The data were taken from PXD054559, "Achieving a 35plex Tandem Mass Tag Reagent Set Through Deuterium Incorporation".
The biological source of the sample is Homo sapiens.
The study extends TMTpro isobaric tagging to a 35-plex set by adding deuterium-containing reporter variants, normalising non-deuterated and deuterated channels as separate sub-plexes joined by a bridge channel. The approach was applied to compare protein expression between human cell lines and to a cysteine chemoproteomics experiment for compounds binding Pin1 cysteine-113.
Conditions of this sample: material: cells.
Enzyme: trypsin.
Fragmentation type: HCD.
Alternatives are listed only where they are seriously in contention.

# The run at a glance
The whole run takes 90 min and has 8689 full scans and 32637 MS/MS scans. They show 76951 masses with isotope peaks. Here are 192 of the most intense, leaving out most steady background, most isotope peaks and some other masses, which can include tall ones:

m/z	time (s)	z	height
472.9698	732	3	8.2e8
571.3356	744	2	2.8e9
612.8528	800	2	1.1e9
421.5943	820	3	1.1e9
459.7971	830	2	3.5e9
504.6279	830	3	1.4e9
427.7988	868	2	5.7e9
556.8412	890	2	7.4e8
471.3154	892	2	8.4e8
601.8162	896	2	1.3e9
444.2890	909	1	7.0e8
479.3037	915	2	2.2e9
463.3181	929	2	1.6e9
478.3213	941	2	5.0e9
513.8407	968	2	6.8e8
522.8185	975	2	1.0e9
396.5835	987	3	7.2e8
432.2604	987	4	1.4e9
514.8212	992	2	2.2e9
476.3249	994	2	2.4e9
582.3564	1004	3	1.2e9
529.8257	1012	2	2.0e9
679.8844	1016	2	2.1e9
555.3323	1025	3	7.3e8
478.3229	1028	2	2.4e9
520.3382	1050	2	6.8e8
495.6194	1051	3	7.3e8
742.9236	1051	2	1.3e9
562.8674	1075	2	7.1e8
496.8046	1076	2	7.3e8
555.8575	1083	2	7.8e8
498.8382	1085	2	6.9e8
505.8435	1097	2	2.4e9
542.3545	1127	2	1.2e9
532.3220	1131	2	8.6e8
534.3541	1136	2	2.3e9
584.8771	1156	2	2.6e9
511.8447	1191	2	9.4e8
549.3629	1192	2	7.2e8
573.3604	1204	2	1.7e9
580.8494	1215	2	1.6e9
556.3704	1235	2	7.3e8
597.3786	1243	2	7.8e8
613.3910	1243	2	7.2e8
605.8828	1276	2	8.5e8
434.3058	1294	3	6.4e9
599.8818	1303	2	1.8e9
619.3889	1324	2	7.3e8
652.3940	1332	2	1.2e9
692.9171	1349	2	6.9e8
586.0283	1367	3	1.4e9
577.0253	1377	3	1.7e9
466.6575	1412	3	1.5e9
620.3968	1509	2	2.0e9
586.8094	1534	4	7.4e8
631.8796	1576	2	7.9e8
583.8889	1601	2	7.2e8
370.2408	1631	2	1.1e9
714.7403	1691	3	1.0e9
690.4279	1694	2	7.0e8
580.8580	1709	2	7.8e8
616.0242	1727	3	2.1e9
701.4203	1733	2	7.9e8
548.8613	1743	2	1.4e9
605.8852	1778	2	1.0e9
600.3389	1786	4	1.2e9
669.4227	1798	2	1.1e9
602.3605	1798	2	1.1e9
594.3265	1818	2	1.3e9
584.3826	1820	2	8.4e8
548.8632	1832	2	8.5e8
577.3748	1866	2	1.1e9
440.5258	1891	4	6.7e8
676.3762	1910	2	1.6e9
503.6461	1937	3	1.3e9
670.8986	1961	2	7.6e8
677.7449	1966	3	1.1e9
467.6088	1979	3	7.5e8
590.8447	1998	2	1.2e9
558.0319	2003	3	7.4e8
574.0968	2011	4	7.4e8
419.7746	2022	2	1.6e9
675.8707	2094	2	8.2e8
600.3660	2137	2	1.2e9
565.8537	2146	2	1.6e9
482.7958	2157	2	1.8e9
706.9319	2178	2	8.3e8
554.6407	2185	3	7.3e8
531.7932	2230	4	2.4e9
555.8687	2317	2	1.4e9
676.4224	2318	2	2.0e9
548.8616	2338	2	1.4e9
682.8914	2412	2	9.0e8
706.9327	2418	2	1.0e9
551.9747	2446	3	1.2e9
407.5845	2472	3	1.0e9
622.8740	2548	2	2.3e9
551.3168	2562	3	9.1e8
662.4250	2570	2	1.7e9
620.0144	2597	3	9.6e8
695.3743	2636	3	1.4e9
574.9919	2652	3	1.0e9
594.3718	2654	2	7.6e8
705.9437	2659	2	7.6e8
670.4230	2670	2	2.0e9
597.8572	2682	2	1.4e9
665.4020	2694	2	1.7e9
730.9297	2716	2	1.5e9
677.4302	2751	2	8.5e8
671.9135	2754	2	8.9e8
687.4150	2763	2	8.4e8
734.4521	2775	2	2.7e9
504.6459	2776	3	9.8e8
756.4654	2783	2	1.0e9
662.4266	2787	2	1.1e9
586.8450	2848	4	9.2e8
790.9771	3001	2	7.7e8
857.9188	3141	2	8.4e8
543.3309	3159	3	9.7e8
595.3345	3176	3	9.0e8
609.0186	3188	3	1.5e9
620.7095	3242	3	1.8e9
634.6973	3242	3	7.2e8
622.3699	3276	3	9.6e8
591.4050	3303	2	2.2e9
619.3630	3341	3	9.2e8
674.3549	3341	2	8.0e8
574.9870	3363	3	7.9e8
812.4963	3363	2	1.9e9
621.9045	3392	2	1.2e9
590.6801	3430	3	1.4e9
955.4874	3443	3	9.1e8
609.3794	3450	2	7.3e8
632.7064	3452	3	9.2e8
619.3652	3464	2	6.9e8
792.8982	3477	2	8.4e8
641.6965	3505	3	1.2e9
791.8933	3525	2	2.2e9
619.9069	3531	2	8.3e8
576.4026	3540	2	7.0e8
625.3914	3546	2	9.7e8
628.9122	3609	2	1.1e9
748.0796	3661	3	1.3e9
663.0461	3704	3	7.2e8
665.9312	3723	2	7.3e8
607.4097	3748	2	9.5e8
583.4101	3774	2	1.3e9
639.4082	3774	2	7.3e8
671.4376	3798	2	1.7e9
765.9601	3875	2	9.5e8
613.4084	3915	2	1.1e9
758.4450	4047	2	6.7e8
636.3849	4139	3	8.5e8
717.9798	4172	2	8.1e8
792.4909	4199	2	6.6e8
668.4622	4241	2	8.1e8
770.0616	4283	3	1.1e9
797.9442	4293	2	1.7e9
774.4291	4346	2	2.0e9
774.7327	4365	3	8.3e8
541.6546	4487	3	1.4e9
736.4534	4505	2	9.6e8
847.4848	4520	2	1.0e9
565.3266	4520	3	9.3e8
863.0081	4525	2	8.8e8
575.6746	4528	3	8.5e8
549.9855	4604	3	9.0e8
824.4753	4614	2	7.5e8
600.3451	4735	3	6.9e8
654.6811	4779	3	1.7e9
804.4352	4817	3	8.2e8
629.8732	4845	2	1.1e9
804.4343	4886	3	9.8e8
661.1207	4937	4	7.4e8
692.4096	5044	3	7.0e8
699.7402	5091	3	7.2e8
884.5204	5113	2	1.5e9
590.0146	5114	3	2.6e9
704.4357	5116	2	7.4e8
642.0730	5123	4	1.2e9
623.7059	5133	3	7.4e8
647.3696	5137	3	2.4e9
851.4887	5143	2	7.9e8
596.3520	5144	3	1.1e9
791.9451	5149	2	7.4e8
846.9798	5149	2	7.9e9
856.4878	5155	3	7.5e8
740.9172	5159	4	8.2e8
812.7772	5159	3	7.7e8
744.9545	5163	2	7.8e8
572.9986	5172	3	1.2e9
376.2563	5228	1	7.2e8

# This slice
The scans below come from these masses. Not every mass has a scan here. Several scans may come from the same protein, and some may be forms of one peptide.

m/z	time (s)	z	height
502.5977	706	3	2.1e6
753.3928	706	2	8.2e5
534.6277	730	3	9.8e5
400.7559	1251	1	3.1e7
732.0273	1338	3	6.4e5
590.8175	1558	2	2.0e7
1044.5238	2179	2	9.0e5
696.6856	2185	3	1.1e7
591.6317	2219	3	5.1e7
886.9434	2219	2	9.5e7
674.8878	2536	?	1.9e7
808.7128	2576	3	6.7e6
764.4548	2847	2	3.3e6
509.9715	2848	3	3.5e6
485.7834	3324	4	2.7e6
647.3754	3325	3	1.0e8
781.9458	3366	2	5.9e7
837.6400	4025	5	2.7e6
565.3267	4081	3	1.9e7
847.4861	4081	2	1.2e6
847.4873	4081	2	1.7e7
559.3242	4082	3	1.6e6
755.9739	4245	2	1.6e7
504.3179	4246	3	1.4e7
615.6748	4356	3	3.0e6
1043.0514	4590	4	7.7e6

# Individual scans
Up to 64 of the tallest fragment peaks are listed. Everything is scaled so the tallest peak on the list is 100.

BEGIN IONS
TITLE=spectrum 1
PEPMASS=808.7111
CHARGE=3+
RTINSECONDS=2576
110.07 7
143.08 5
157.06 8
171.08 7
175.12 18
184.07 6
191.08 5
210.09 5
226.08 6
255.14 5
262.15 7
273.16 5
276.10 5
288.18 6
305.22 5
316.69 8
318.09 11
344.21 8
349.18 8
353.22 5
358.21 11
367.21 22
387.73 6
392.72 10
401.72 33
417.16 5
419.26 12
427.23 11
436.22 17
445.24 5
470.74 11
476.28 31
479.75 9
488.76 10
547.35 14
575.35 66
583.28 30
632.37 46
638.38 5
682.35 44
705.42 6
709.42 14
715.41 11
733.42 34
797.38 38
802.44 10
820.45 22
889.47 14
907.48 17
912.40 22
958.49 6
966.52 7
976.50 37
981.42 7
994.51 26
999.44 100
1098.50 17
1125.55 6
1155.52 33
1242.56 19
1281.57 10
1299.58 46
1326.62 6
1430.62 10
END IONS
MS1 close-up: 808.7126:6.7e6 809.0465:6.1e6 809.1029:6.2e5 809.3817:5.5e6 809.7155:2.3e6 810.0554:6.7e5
Top candidate: [+304.2071]-NGVGTSSSMGSGVSDDVFSSSR (prob. 99%)
From: Desmoplakin (DSP, P15924)
Ions assigned: 175.12 [y1]; 262.15 [y2]; 349.18 [y3]; 436.22 [y4]; 583.28 [y5]; 682.35 [y6]; 797.38 [y7]; 912.40 [y8]; 999.44 [y9]; 1098.50 [y10]; 1155.52 [y11]; 1242.56 [y12]; 1299.58 [y13]; 1430.62 [y14]; 419.26 [b1]; 476.28 [b2]; 575.35 [b3]; 632.37 [b4]; 733.42 [b5]; 820.45 [b6]; 907.48 [b7]; 994.51 [b8]; 1125.55 [b9]; 1326.62 [b12]; 981.42 [y9-H2O]; 1281.57 [y13-H2O]; 715.41 [b5-H2O]; 802.44 [b6-H2O]; 889.47 [b7-H2O]; 976.50 [b8-H2O]; 547.35 [a3]; 705.42 [a5]; 966.52 [a8]; 276.10 [SMG internal]; 318.09 [SDD internal]; 417.16 [VSDD internal]; 305.22 [whole tag]

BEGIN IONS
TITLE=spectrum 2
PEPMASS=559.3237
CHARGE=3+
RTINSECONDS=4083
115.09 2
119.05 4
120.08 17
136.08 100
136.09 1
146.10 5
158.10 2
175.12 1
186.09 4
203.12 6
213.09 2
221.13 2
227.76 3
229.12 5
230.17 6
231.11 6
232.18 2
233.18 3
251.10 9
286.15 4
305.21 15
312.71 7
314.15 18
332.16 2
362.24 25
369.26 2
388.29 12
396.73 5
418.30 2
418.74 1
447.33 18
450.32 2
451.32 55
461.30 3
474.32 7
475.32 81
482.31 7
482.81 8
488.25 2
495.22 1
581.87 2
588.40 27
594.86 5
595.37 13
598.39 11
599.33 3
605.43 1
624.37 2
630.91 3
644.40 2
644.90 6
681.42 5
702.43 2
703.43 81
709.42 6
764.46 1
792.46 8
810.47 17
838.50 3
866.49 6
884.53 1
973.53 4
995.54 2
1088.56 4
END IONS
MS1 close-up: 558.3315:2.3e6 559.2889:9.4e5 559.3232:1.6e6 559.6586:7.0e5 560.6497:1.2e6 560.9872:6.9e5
Top candidate: [+304.2071]-GLIDYET[-18.0106]FK[+304.2071] (prob. 90%)
From: Desmoplakin (DSP, P15924)
Ions assigned: 451.32 [y1]; 598.39 [y2]; 681.42 [y3]; 810.47 [y4]; 973.53 [y5]; 1088.56 [y6]; 362.24 [b1]; 475.32 [b2]; 588.40 [b3]; 703.43 [b4]; 866.49 [b5]; 995.54 [b6]; 792.46 [y4-H2O]; 396.73 [y4-H2O++]; 447.33 [a2]; 838.50 [a5]; 203.12 [T[-18.0106]F-CO internal]; 213.09 [ET[-18.0106] internal]; 229.12 [ID internal]; 231.11 [T[-18.0106]F internal]; 120.08 [imm(F)]; 136.08 [imm(Y)]; 305.21 [whole tag]

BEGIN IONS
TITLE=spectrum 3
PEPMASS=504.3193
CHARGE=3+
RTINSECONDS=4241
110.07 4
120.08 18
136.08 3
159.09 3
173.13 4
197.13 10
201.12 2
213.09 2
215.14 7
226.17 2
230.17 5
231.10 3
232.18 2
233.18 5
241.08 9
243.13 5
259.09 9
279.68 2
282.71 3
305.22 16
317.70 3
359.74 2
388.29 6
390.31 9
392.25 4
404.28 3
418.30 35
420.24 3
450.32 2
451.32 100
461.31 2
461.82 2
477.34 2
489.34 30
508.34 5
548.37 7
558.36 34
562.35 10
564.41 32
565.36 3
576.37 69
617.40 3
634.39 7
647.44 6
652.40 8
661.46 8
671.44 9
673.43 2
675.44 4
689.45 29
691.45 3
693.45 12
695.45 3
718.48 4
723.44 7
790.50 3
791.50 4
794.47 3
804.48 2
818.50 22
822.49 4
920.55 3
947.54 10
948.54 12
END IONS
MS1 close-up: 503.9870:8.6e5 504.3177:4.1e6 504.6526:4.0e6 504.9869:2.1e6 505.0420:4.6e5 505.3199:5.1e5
Top candidate: [+304.2071]-LASLEELK[+304.2071] (prob. 90%)
From: Desmoplakin (DSP, P15924)
Ions assigned: 451.32 [y1]; 226.17 [y1++]; 564.41 [y2]; 282.71 [y2++]; 693.45 [y3]; 822.49 [y4]; 418.30 [b1]; 489.34 [b2]; 576.37 [b3]; 689.45 [b4]; 818.50 [b5]; 947.54 [b6]; 675.44 [y3-H2O]; 804.48 [y4-H2O]; 558.36 [b3-H2O]; 671.44 [b4-H2O]; 390.31 [a1]; 548.37 [a3]; 661.46 [a4]; 790.50 [a5]; 173.13 [SL-CO internal]; 201.12 [SL internal]; 215.14 [LE-CO internal]; 231.10 [EE-CO internal]; 241.08 [EE-H2O internal]; 243.13 [LE internal]; 259.09 [EE internal]; 305.22 [whole tag]

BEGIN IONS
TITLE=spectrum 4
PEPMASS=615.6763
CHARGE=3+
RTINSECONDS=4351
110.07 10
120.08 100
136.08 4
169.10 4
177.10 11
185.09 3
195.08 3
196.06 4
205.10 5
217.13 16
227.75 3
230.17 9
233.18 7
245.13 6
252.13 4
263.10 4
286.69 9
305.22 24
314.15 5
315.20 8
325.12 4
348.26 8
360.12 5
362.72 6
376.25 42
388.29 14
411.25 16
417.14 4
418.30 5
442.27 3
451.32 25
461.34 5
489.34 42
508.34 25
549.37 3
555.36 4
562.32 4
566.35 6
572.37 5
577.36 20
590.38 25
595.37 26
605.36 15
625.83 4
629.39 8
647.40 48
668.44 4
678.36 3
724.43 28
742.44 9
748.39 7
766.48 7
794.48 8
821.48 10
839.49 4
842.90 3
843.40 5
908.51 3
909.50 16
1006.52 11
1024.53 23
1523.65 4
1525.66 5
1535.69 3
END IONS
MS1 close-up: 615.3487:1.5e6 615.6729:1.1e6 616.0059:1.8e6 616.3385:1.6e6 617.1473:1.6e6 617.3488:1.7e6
Top candidate: unidentified

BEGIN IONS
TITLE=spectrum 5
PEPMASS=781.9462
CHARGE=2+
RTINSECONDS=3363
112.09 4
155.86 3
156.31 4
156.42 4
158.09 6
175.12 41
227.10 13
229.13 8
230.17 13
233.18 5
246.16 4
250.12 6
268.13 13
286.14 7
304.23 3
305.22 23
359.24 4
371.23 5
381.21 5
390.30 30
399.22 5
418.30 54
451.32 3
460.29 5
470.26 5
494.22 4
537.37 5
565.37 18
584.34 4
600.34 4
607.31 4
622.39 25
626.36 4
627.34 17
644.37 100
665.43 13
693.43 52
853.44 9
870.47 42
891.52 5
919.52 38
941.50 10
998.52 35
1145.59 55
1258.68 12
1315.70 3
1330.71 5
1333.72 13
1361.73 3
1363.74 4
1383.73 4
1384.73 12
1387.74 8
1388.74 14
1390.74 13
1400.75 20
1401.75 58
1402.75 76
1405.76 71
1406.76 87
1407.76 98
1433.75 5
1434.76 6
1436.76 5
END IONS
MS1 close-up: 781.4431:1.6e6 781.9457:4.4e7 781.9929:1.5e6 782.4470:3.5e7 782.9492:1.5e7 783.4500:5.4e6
Top candidate: [+304.2071]-LFGAPEPSTIAR (prob. 99%)
From: La-related protein 1 (LARP1, Q6PKG0)
Ions assigned: 175.12 [y1]; 246.16 [y2]; 359.24 [y3]; 460.29 [y4]; 644.37 [y6]; 870.47 [y8]; 941.50 [y9]; 998.52 [y10]; 1145.59 [y11]; 418.30 [b1]; 565.37 [b2]; 622.39 [b3]; 693.43 [b4]; 919.52 [b6]; 158.09 [y1-NH3]; 229.13 [y2-NH3]; 626.36 [y6-H2O]; 627.34 [y6-NH3]; 853.44 [y8-NH3]; 390.30 [a1]; 537.37 [a2]; 665.43 [a4]; 891.52 [a6]; 227.10 [PE internal]; 268.13 [PST-H2O internal]; 286.14 [PST internal]; 399.22 [PSTI internal]; 470.26 [PSTIA internal]; 112.09 [imm(R-NH3)]; 305.22 [whole tag]

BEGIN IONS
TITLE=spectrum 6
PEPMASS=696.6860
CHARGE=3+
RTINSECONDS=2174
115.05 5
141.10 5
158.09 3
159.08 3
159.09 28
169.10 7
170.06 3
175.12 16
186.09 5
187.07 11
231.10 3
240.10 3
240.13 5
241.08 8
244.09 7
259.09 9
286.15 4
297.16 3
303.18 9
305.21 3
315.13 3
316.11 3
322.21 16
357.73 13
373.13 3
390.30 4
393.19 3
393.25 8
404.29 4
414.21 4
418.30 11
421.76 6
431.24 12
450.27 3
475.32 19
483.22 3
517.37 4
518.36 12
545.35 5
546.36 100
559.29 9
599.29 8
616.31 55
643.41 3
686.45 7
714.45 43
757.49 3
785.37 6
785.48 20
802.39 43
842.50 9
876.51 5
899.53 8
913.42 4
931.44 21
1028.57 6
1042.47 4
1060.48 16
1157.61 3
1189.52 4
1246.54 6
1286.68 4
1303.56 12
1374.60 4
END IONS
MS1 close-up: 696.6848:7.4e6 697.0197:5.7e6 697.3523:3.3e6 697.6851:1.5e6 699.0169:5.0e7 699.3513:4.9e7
Top candidate: [+304.2071]-LGAPAAGGEEEWGQQQR (prob. 99%)
From: Protein HEXIM1 (HEXIM1, O94992)
Ions assigned: 175.12 [y1]; 303.18 [y2]; 431.24 [y3]; 559.29 [y4]; 616.31 [y5]; 802.39 [y6]; 931.44 [y7]; 1060.48 [y8]; 1189.52 [y9]; 1246.54 [y10]; 1303.56 [y11]; 1374.60 [y12]; 418.30 [b1]; 475.32 [b2]; 546.36 [b3]; 643.41 [b4]; 714.45 [b5]; 785.48 [b6]; 842.50 [b7]; 899.53 [b8]; 1028.57 [b9]; 1157.61 [b10]; 158.09 [y1-NH3]; 286.15 [y2-NH3]; 414.21 [y3-NH3]; 599.29 [y5-NH3]; 785.37 [y6-NH3]; 393.19 [y6-NH3++]; 913.42 [y7-H2O]; 1042.47 [y8-H2O]; 390.30 [a1]; 518.36 [a3]; 686.45 [a5]; 757.49 [a6]; 115.05 [GG internal]; 141.10 [AP-CO internal]; 159.08 [GE-CO internal]; 169.10 [AP internal]; 186.09 [GQ internal]; 187.07 [GE internal]; 231.10 [EE-CO internal]; 240.13 [APA internal]; 241.08 [EE-H2O internal]; 244.09 [GGE internal]; 259.09 [EE internal]; 297.16 [GAPA internal]; 315.13 [AGGE internal]; 316.11 [GEE internal]; 373.13 [GGEE internal]; 483.22 [PAAGGE internal]; 159.09 [imm(W)]; 305.21 [whole tag]

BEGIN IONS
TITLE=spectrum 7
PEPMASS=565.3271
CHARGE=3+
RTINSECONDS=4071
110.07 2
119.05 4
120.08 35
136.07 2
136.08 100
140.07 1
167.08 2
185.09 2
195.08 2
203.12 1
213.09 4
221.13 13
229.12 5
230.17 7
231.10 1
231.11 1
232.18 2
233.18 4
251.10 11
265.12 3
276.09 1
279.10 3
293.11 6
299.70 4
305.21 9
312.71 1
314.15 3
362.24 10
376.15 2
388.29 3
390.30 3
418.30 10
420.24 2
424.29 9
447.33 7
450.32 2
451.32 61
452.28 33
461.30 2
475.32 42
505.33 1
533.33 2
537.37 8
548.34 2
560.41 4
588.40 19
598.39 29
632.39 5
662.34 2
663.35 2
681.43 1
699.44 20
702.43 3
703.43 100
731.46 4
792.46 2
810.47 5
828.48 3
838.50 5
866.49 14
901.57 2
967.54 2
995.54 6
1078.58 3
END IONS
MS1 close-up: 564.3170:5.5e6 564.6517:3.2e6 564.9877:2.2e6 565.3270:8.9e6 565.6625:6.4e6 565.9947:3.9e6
Relative to scan 2, the neutral mass is about 18.01 Da heavier. Shared peaks include scan 2's b1, b2, b3, b4, b5, b6, y1 and y2. Moved by the same mass: scan 2's y3 to 699.44, y4 to 828.48.
Top candidate: [+304.2071]-GLIDYETFK[+304.2071] (prob. 99%)
From: Desmoplakin (DSP, P15924)
Ions assigned: 451.32 [y1]; 598.39 [y2]; 299.70 [y2++]; 699.44 [y3]; 828.48 [y4]; 362.24 [b1]; 475.32 [b2]; 588.40 [b3]; 703.43 [b4]; 866.49 [b5]; 995.54 [b6]; 681.43 [y3-H2O]; 810.47 [y4-H2O]; 1078.58 [b7-H2O]; 447.33 [a2]; 560.41 [a3]; 838.50 [a5]; 967.54 [a6]; 213.09 [ET-H2O internal]; 229.12 [ID internal]; 231.10 [ET internal]; 251.10 [DY-CO internal]; 265.12 [YE-CO internal]; 279.10 [DY internal]; 293.11 [YE internal]; 120.08 [imm(F)]; 136.08 [imm(Y)]; 305.21 [whole tag]

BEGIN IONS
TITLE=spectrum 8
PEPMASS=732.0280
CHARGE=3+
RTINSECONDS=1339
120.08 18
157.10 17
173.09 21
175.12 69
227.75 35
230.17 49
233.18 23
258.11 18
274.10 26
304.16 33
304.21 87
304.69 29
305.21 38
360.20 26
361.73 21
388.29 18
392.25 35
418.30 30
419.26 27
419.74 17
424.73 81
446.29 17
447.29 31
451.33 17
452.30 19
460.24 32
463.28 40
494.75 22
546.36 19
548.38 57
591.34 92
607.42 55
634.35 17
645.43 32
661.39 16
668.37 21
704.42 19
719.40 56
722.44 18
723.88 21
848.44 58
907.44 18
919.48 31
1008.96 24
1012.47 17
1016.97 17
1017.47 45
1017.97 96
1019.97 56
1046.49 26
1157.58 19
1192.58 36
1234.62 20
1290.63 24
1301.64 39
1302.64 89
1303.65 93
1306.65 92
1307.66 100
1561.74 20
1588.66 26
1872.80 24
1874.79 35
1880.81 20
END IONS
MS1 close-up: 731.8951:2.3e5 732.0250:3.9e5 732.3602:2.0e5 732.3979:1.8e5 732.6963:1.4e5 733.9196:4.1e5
Top candidate: [+304.2071]-NSQGSEMFGDDDK[+304.2071]R (prob. 90%)
From: Desmoplakin (DSP, P15924)
Ions assigned: 175.12 [y1]; 607.42 [y2]; 304.21 [y2++]; 722.44 [y3]; 361.73 [y3++]; 419.26 [b1]; 634.35 [b3]; 907.44 [b6]; 120.08 [imm(F)]; 305.21 [whole tag]

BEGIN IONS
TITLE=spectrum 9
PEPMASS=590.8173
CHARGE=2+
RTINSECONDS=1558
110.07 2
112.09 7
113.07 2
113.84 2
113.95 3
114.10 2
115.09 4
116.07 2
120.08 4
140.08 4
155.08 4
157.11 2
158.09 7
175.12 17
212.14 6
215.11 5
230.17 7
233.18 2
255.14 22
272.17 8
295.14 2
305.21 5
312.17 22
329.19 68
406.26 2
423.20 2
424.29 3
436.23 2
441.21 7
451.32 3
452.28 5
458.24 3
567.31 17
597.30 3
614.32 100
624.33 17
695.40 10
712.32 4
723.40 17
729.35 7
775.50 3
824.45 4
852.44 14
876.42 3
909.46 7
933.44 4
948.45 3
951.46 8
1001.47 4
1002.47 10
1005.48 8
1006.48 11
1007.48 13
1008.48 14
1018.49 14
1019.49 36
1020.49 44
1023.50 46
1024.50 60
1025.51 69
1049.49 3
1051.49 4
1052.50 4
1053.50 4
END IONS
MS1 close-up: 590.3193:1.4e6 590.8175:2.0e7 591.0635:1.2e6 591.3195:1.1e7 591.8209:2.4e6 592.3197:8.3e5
Top candidate: [+304.2071]-FDGVEGPR (prob. 99%)
From: La-related protein 1 (LARP1, Q6PKG0)
Ions assigned: 175.12 [y1]; 272.17 [y2]; 329.19 [y3]; 458.24 [y4]; 614.32 [y6]; 729.35 [y7]; 452.28 [b1]; 567.31 [b2]; 624.33 [b3]; 723.40 [b4]; 852.44 [b5]; 909.46 [b6]; 157.11 [y1-H2O]; 158.09 [y1-NH3]; 255.14 [y2-NH3]; 312.17 [y3-NH3]; 441.21 [y4-NH3]; 597.30 [y6-NH3]; 712.32 [y7-NH3]; 424.29 [a1]; 695.40 [a4]; 824.45 [a5]; 155.08 [GP internal]; 112.09 [imm(R-NH3)]; 120.08 [imm(F)]; 305.21 [whole tag]

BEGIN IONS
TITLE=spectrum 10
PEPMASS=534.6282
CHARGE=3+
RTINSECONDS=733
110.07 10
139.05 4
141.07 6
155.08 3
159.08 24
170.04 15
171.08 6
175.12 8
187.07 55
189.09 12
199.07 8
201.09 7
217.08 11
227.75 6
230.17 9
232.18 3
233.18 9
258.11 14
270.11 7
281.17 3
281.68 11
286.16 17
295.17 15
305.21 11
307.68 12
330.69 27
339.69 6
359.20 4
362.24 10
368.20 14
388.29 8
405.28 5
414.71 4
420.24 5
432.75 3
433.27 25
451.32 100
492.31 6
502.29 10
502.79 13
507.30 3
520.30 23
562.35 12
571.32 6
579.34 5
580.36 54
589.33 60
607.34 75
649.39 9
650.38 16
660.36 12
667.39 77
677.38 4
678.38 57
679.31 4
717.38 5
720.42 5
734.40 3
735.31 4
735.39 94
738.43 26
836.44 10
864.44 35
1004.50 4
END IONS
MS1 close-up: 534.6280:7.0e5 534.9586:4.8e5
Top candidate: [+304.2071]-GASSAGEASEK[+304.2071] (prob. 99%)
From: Splicing regulator ARVCF (ARVCF, O00192)
Ions assigned: 451.32 [y1]; 580.36 [y2]; 667.39 [y3]; 738.43 [y4]; 362.24 [b1]; 433.27 [b2]; 520.30 [b3]; 607.34 [b4]; 678.38 [b5]; 735.39 [b6]; 864.44 [b7]; 562.35 [y2-H2O]; 281.68 [y2-H2O++]; 649.39 [y3-H2O]; 720.42 [y4-H2O]; 502.29 [b3-H2O]; 589.33 [b4-H2O]; 660.36 [b5-H2O]; 717.38 [b6-H2O]; 1004.50 [b9-H2O]; 405.28 [a2]; 492.31 [a3]; 579.34 [a4]; 650.38 [a5]; 836.44 [a7]; 141.07 [AS-H2O internal]; 159.08 [AS internal]; 187.07 [GE internal]; 189.09 [SE-CO internal]; 199.07 [SE-H2O internal]; 201.09 [EA internal]; 217.08 [SE internal]; 258.11 [AGE internal]; 305.21 [whole tag]

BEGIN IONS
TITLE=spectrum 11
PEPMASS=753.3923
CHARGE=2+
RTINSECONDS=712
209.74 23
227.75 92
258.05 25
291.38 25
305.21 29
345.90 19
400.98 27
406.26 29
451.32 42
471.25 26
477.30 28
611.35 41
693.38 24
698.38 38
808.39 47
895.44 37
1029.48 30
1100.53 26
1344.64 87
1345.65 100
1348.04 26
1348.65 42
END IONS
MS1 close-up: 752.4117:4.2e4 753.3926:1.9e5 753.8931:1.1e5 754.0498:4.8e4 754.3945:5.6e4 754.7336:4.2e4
Top candidate: [+304.2071]-TASEDSC[+57.0215]K[+304.2071] (prob. 99%)
From: Desmoplakin (DSP, P15924)
Ions assigned: 451.32 [y1]; 611.35 [y2]; 698.38 [y3]; 1029.48 [y6]; 1100.53 [y7]; 406.26 [b1]; 477.30 [b2]; 693.38 [b4]; 808.39 [b5]; 895.44 [b6]; 305.21 [whole tag]

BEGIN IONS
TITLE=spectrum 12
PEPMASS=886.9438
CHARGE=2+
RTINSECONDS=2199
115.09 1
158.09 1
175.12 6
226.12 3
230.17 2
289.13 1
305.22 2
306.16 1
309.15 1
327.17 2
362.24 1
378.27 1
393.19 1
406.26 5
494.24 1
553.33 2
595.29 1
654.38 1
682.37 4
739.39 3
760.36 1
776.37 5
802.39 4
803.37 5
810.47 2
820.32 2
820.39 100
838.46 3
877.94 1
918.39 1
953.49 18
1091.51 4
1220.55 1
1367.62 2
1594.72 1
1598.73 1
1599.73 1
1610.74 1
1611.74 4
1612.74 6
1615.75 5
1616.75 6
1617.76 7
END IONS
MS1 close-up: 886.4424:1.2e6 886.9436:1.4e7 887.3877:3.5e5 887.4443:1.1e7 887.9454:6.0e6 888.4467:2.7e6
Top candidate: [+304.2071]-TFEGVDPQTTSMR (prob. 99%)
From: Rab GDP dissociation inhibitor alpha (GDI1, P31150)
Ions assigned: 175.12 [y1]; 306.16 [y2]; 393.19 [y3]; 494.24 [y4]; 595.29 [y5]; 820.39 [y7]; 1091.51 [y10]; 1220.55 [y11]; 1367.62 [y12]; 406.26 [b1]; 553.33 [b2]; 682.37 [b3]; 739.39 [b4]; 838.46 [b5]; 953.49 [b6]; 158.09 [y1-NH3]; 289.13 [y2-NH3]; 802.39 [y7-H2O]; 803.37 [y7-NH3]; 918.39 [y8-NH3]; 378.27 [a1]; 654.38 [a3]; 810.47 [a5]; 877.94 [prec-H2O++]; 226.12 [PQ internal]; 309.15 [PQT-H2O internal]; 327.17 [PQT internal]; 305.22 [whole tag]

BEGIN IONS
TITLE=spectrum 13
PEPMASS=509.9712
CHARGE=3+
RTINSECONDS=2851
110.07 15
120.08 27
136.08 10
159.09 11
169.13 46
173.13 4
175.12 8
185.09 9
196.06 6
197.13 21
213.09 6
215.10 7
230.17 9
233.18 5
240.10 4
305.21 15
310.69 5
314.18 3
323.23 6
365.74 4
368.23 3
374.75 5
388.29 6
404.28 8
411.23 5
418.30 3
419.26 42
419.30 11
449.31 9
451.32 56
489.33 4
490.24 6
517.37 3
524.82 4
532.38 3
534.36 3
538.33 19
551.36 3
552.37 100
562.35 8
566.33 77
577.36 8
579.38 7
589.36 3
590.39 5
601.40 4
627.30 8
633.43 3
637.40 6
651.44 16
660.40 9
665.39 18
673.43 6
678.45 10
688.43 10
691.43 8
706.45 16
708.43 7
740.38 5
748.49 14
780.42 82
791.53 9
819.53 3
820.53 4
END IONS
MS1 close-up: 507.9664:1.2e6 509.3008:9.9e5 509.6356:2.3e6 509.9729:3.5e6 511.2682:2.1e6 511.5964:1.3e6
Top candidate: [+304.2071]-NFVDPVTK[+304.2071] (prob. 99%)
From: Desmoplakin (DSP, P15924)
Ions assigned: 451.32 [y1]; 552.37 [y2]; 651.44 [y3]; 748.49 [y4]; 374.75 [y4++]; 419.26 [b1]; 566.33 [b2]; 665.39 [b3]; 780.42 [b4]; 534.36 [y2-H2O]; 633.43 [y3-H2O]; 365.74 [y4-H2O++]; 538.33 [a2]; 637.40 [a3]; 169.13 [PV-CO internal]; 185.09 [DP-CO internal]; 197.13 [PV internal]; 213.09 [DP internal]; 215.10 [VD internal]; 120.08 [imm(F)]; 305.21 [whole tag]

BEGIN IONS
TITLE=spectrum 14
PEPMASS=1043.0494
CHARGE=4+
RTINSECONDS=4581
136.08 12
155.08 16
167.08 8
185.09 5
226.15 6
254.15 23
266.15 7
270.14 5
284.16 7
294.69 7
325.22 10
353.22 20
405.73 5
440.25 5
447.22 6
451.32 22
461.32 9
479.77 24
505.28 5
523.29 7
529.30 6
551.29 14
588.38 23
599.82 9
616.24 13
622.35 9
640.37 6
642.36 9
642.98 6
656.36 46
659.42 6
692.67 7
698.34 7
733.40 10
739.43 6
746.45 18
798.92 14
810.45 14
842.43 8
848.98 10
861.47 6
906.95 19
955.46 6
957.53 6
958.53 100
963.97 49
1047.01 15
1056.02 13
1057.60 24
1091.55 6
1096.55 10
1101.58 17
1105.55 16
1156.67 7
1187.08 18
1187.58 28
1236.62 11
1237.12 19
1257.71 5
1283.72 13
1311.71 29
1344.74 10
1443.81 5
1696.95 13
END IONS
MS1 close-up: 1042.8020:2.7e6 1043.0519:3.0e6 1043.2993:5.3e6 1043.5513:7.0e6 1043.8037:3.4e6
Top candidate: [+304.2071]-RPHDYQPLPGMSENPSVYVPGVVSTVVPDSAHK[+304.2071] isolated at M+1 (prob. 99%)
From: Splicing factor U2AF 65 kDa subunit (U2AF2, P26368)
Ions assigned: 451.32 [y1]; 588.38 [y2]; 294.69 [y2++]; 659.42 [y3]; 746.45 [y4]; 861.47 [y5]; 958.53 [y6]; 479.77 [y6++]; 1057.60 [y7]; 529.30 [y7++]; 1156.67 [y8]; 1257.71 [y9]; 1344.74 [y10]; 1443.81 [y11]; 1696.95 [y14]; 848.98 [y14++]; 461.32 [b1]; 810.45 [b4]; 405.73 [b4++]; 1101.58 [b6]; 551.29 [b6++]; 599.82 [b7++]; 1311.71 [b8]; 656.36 [b8++]; 733.40 [b10++]; 798.92 [b11++]; 842.43 [b12++]; 906.95 [b13++]; 963.97 [b14++]; 642.98 [b14+++]; 1056.02 [b16++]; 1105.55 [b17++]; 1187.08 [b18++]; 1236.62 [b19++]; 955.46 [b14-NH3++]; 1047.01 [b16-H2O++]; 1096.55 [b17-H2O++]; 1283.72 [a8]; 155.08 [PG internal]; 167.08 [PS-H2O internal]; 185.09 [PS internal]; 254.15 [VPG internal]; 266.15 [PSV-H2O internal]; 284.16 [PSV internal]; 353.22 [VPGV internal]; 440.25 [PGVVS internal]; 447.22 [PSVY internal]; 616.24 [PGMSEN internal]; 136.08 [imm(Y)]; 1187.58 [b18++ isotope]; 1237.12 [b19++ isotope]

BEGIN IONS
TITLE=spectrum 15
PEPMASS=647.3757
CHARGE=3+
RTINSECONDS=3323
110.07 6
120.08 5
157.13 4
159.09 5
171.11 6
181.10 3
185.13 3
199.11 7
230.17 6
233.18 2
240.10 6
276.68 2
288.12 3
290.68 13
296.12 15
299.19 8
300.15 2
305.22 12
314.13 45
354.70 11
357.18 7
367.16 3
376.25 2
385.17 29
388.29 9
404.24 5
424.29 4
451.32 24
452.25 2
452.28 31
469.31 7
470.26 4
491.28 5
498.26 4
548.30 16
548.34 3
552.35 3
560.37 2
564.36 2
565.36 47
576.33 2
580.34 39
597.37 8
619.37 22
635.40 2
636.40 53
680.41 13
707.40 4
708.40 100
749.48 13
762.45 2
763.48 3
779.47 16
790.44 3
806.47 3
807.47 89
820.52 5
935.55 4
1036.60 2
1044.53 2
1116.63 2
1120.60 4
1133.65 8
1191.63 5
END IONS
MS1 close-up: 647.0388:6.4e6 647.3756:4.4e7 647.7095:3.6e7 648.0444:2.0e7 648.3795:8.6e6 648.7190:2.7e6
Top candidate: [+304.2071]-FQQVPTDALANK[+304.2071] (prob. 99%)
From: La-related protein 1 (LARP1, Q6PKG0)
Ions assigned: 451.32 [y1]; 565.36 [y2]; 636.40 [y3]; 749.48 [y4]; 820.52 [y5]; 935.55 [y6]; 1036.60 [y7]; 1133.65 [y8]; 452.28 [b1]; 580.34 [b2]; 708.40 [b3]; 807.47 [b4]; 1120.60 [b7]; 1191.63 [b8]; 548.34 [y2-NH3]; 619.37 [y3-NH3]; 1116.63 [y8-NH3]; 790.44 [b4-NH3]; 424.29 [a1]; 552.35 [a2]; 680.41 [a3]; 779.47 [a4]; 157.13 [AL-CO internal]; 171.11 [PT-CO internal]; 181.10 [PT-H2O internal]; 185.13 [AL internal]; 199.11 [PT internal]; 288.12 [TDA internal]; 296.12 [PTD-H2O internal]; 300.15 [DAL internal]; 314.13 [PTD internal]; 385.17 [PTDA internal]; 498.26 [PTDAL internal]; 120.08 [imm(F)]; 305.22 [whole tag]

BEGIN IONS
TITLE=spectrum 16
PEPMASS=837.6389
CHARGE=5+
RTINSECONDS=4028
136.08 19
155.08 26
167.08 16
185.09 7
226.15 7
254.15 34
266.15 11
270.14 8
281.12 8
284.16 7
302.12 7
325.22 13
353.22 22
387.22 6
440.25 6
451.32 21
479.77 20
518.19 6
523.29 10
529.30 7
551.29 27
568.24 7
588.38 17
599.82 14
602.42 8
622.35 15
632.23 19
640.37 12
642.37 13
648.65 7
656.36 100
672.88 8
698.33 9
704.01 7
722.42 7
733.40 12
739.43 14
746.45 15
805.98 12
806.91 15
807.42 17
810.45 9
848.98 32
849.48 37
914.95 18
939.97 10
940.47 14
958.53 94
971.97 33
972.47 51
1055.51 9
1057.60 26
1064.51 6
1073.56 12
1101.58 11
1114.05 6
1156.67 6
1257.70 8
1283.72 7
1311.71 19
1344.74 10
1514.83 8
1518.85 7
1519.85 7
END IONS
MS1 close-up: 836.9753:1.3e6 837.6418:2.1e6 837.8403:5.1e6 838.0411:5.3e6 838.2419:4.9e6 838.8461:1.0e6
Top candidate: [+304.2071]-RPHDYQPLPGM[+15.9949]SENPSVYVPGVVSTVVPDSAHK[+304.2071] (prob. 99%)
From: Splicing factor U2AF 65 kDa subunit (U2AF2, P26368)
Ions assigned: 451.32 [y1]; 588.38 [y2]; 746.45 [y4]; 958.53 [y6]; 479.77 [y6++]; 1057.60 [y7]; 529.30 [y7++]; 1156.67 [y8]; 1344.74 [y10]; 672.88 [y10++]; 848.98 [y14++]; 810.45 [b4]; 1101.58 [b6]; 551.29 [b6++]; 599.82 [b7++]; 1311.71 [b8]; 656.36 [b8++]; 733.40 [b10++]; 806.91 [b11++]; 914.95 [b13++]; 971.97 [b14++]; 1055.51 [b16-NH3++]; 1283.72 [a8]; 155.08 [PG internal]; 167.08 [PS-H2O internal]; 185.09 [PS internal]; 254.15 [VPG internal]; 266.15 [PSV-H2O internal]; 284.16 [PSV internal]; 302.12 [PGM[+15.9949] internal]; 353.22 [VPGV internal]; 387.22 [VVST internal]; 440.25 [PGVVS internal]; 518.19 [PGM[+15.9949]SE internal]; 632.23 [PGM[+15.9949]SEN internal]; 136.08 [imm(Y)]; 807.42 [b11++ isotope]; 849.48 [y14++ isotope]; 972.47 [b14++ isotope]

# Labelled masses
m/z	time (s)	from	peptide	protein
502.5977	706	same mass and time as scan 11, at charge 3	[+304.2071]-TASEDSC[+57.0215]K[+304.2071]	DSP
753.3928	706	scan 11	[+304.2071]-TASEDSC[+57.0215]K[+304.2071]	DSP
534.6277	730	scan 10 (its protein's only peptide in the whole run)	[+304.2071]-GASSAGEASEK[+304.2071]	ARVCF (rests on one peptide)
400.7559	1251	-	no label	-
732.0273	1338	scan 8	[+304.2071]-NSQGSEMFGDDDK[+304.2071]R	DSP
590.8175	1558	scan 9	[+304.2071]-FDGVEGPR	LARP1
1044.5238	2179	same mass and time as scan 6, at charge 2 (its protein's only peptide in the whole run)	[+304.2071]-LGAPAAGGEEEWGQQQR	HEXIM1 (rests on one peptide)
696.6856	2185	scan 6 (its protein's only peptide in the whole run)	[+304.2071]-LGAPAAGGEEEWGQQQR	HEXIM1 (rests on one peptide)
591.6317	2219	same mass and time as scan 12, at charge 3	[+304.2071]-TFEGVDPQTTSMR	GDI1
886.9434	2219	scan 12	[+304.2071]-TFEGVDPQTTSMR	GDI1
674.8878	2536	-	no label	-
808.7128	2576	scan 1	[+304.2071]-NGVGTSSSMGSGVSDDVFSSSR	DSP
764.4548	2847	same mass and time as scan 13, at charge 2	[+304.2071]-NFVDPVTK[+304.2071]	DSP
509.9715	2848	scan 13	[+304.2071]-NFVDPVTK[+304.2071]	DSP
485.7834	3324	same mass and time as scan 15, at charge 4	[+304.2071]-FQQVPTDALANK[+304.2071]	LARP1
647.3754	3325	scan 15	[+304.2071]-FQQVPTDALANK[+304.2071]	LARP1
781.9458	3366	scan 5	[+304.2071]-LFGAPEPSTIAR	LARP1
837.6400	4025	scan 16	[+304.2071]-RPHDYQPLPGM[+15.9949]SENPSVYVPGVVSTVVPDSAHK[+304.2071]	U2AF2
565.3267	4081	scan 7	[+304.2071]-GLIDYETFK[+304.2071]	DSP
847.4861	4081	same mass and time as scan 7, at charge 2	[+304.2071]-GLIDYETFK[+304.2071]	DSP
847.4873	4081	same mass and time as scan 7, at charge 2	[+304.2071]-GLIDYETFK[+304.2071]	DSP
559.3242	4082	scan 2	[+304.2071]-GLIDYET[-18.0106]FK[+304.2071]	DSP
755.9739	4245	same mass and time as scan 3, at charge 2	[+304.2071]-LASLEELK[+304.2071]	DSP
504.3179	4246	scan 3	[+304.2071]-LASLEELK[+304.2071]	DSP
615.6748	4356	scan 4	no label	-
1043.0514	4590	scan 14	[+304.2071]-RPHDYQPLPGMSENPSVYVPGVVSTVVPDSAHK[+304.2071] isolated at M+1	U2AF2

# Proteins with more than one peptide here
- Scans 1, 2, 3, 7, 8, 11 and 13: 6 peptides of Desmoplakin (DSP, P15924). These scans cover residues 593-606, 1076-1083, 1583-1590, 2171-2178, 2486-2494 and 2565-2586 of its 2871 residues.
- Scans 5, 9 and 15: 3 peptides of La-related protein 1 (LARP1, Q6PKG0). These scans cover residues 368-375 and 742-765 of its 1096 residues.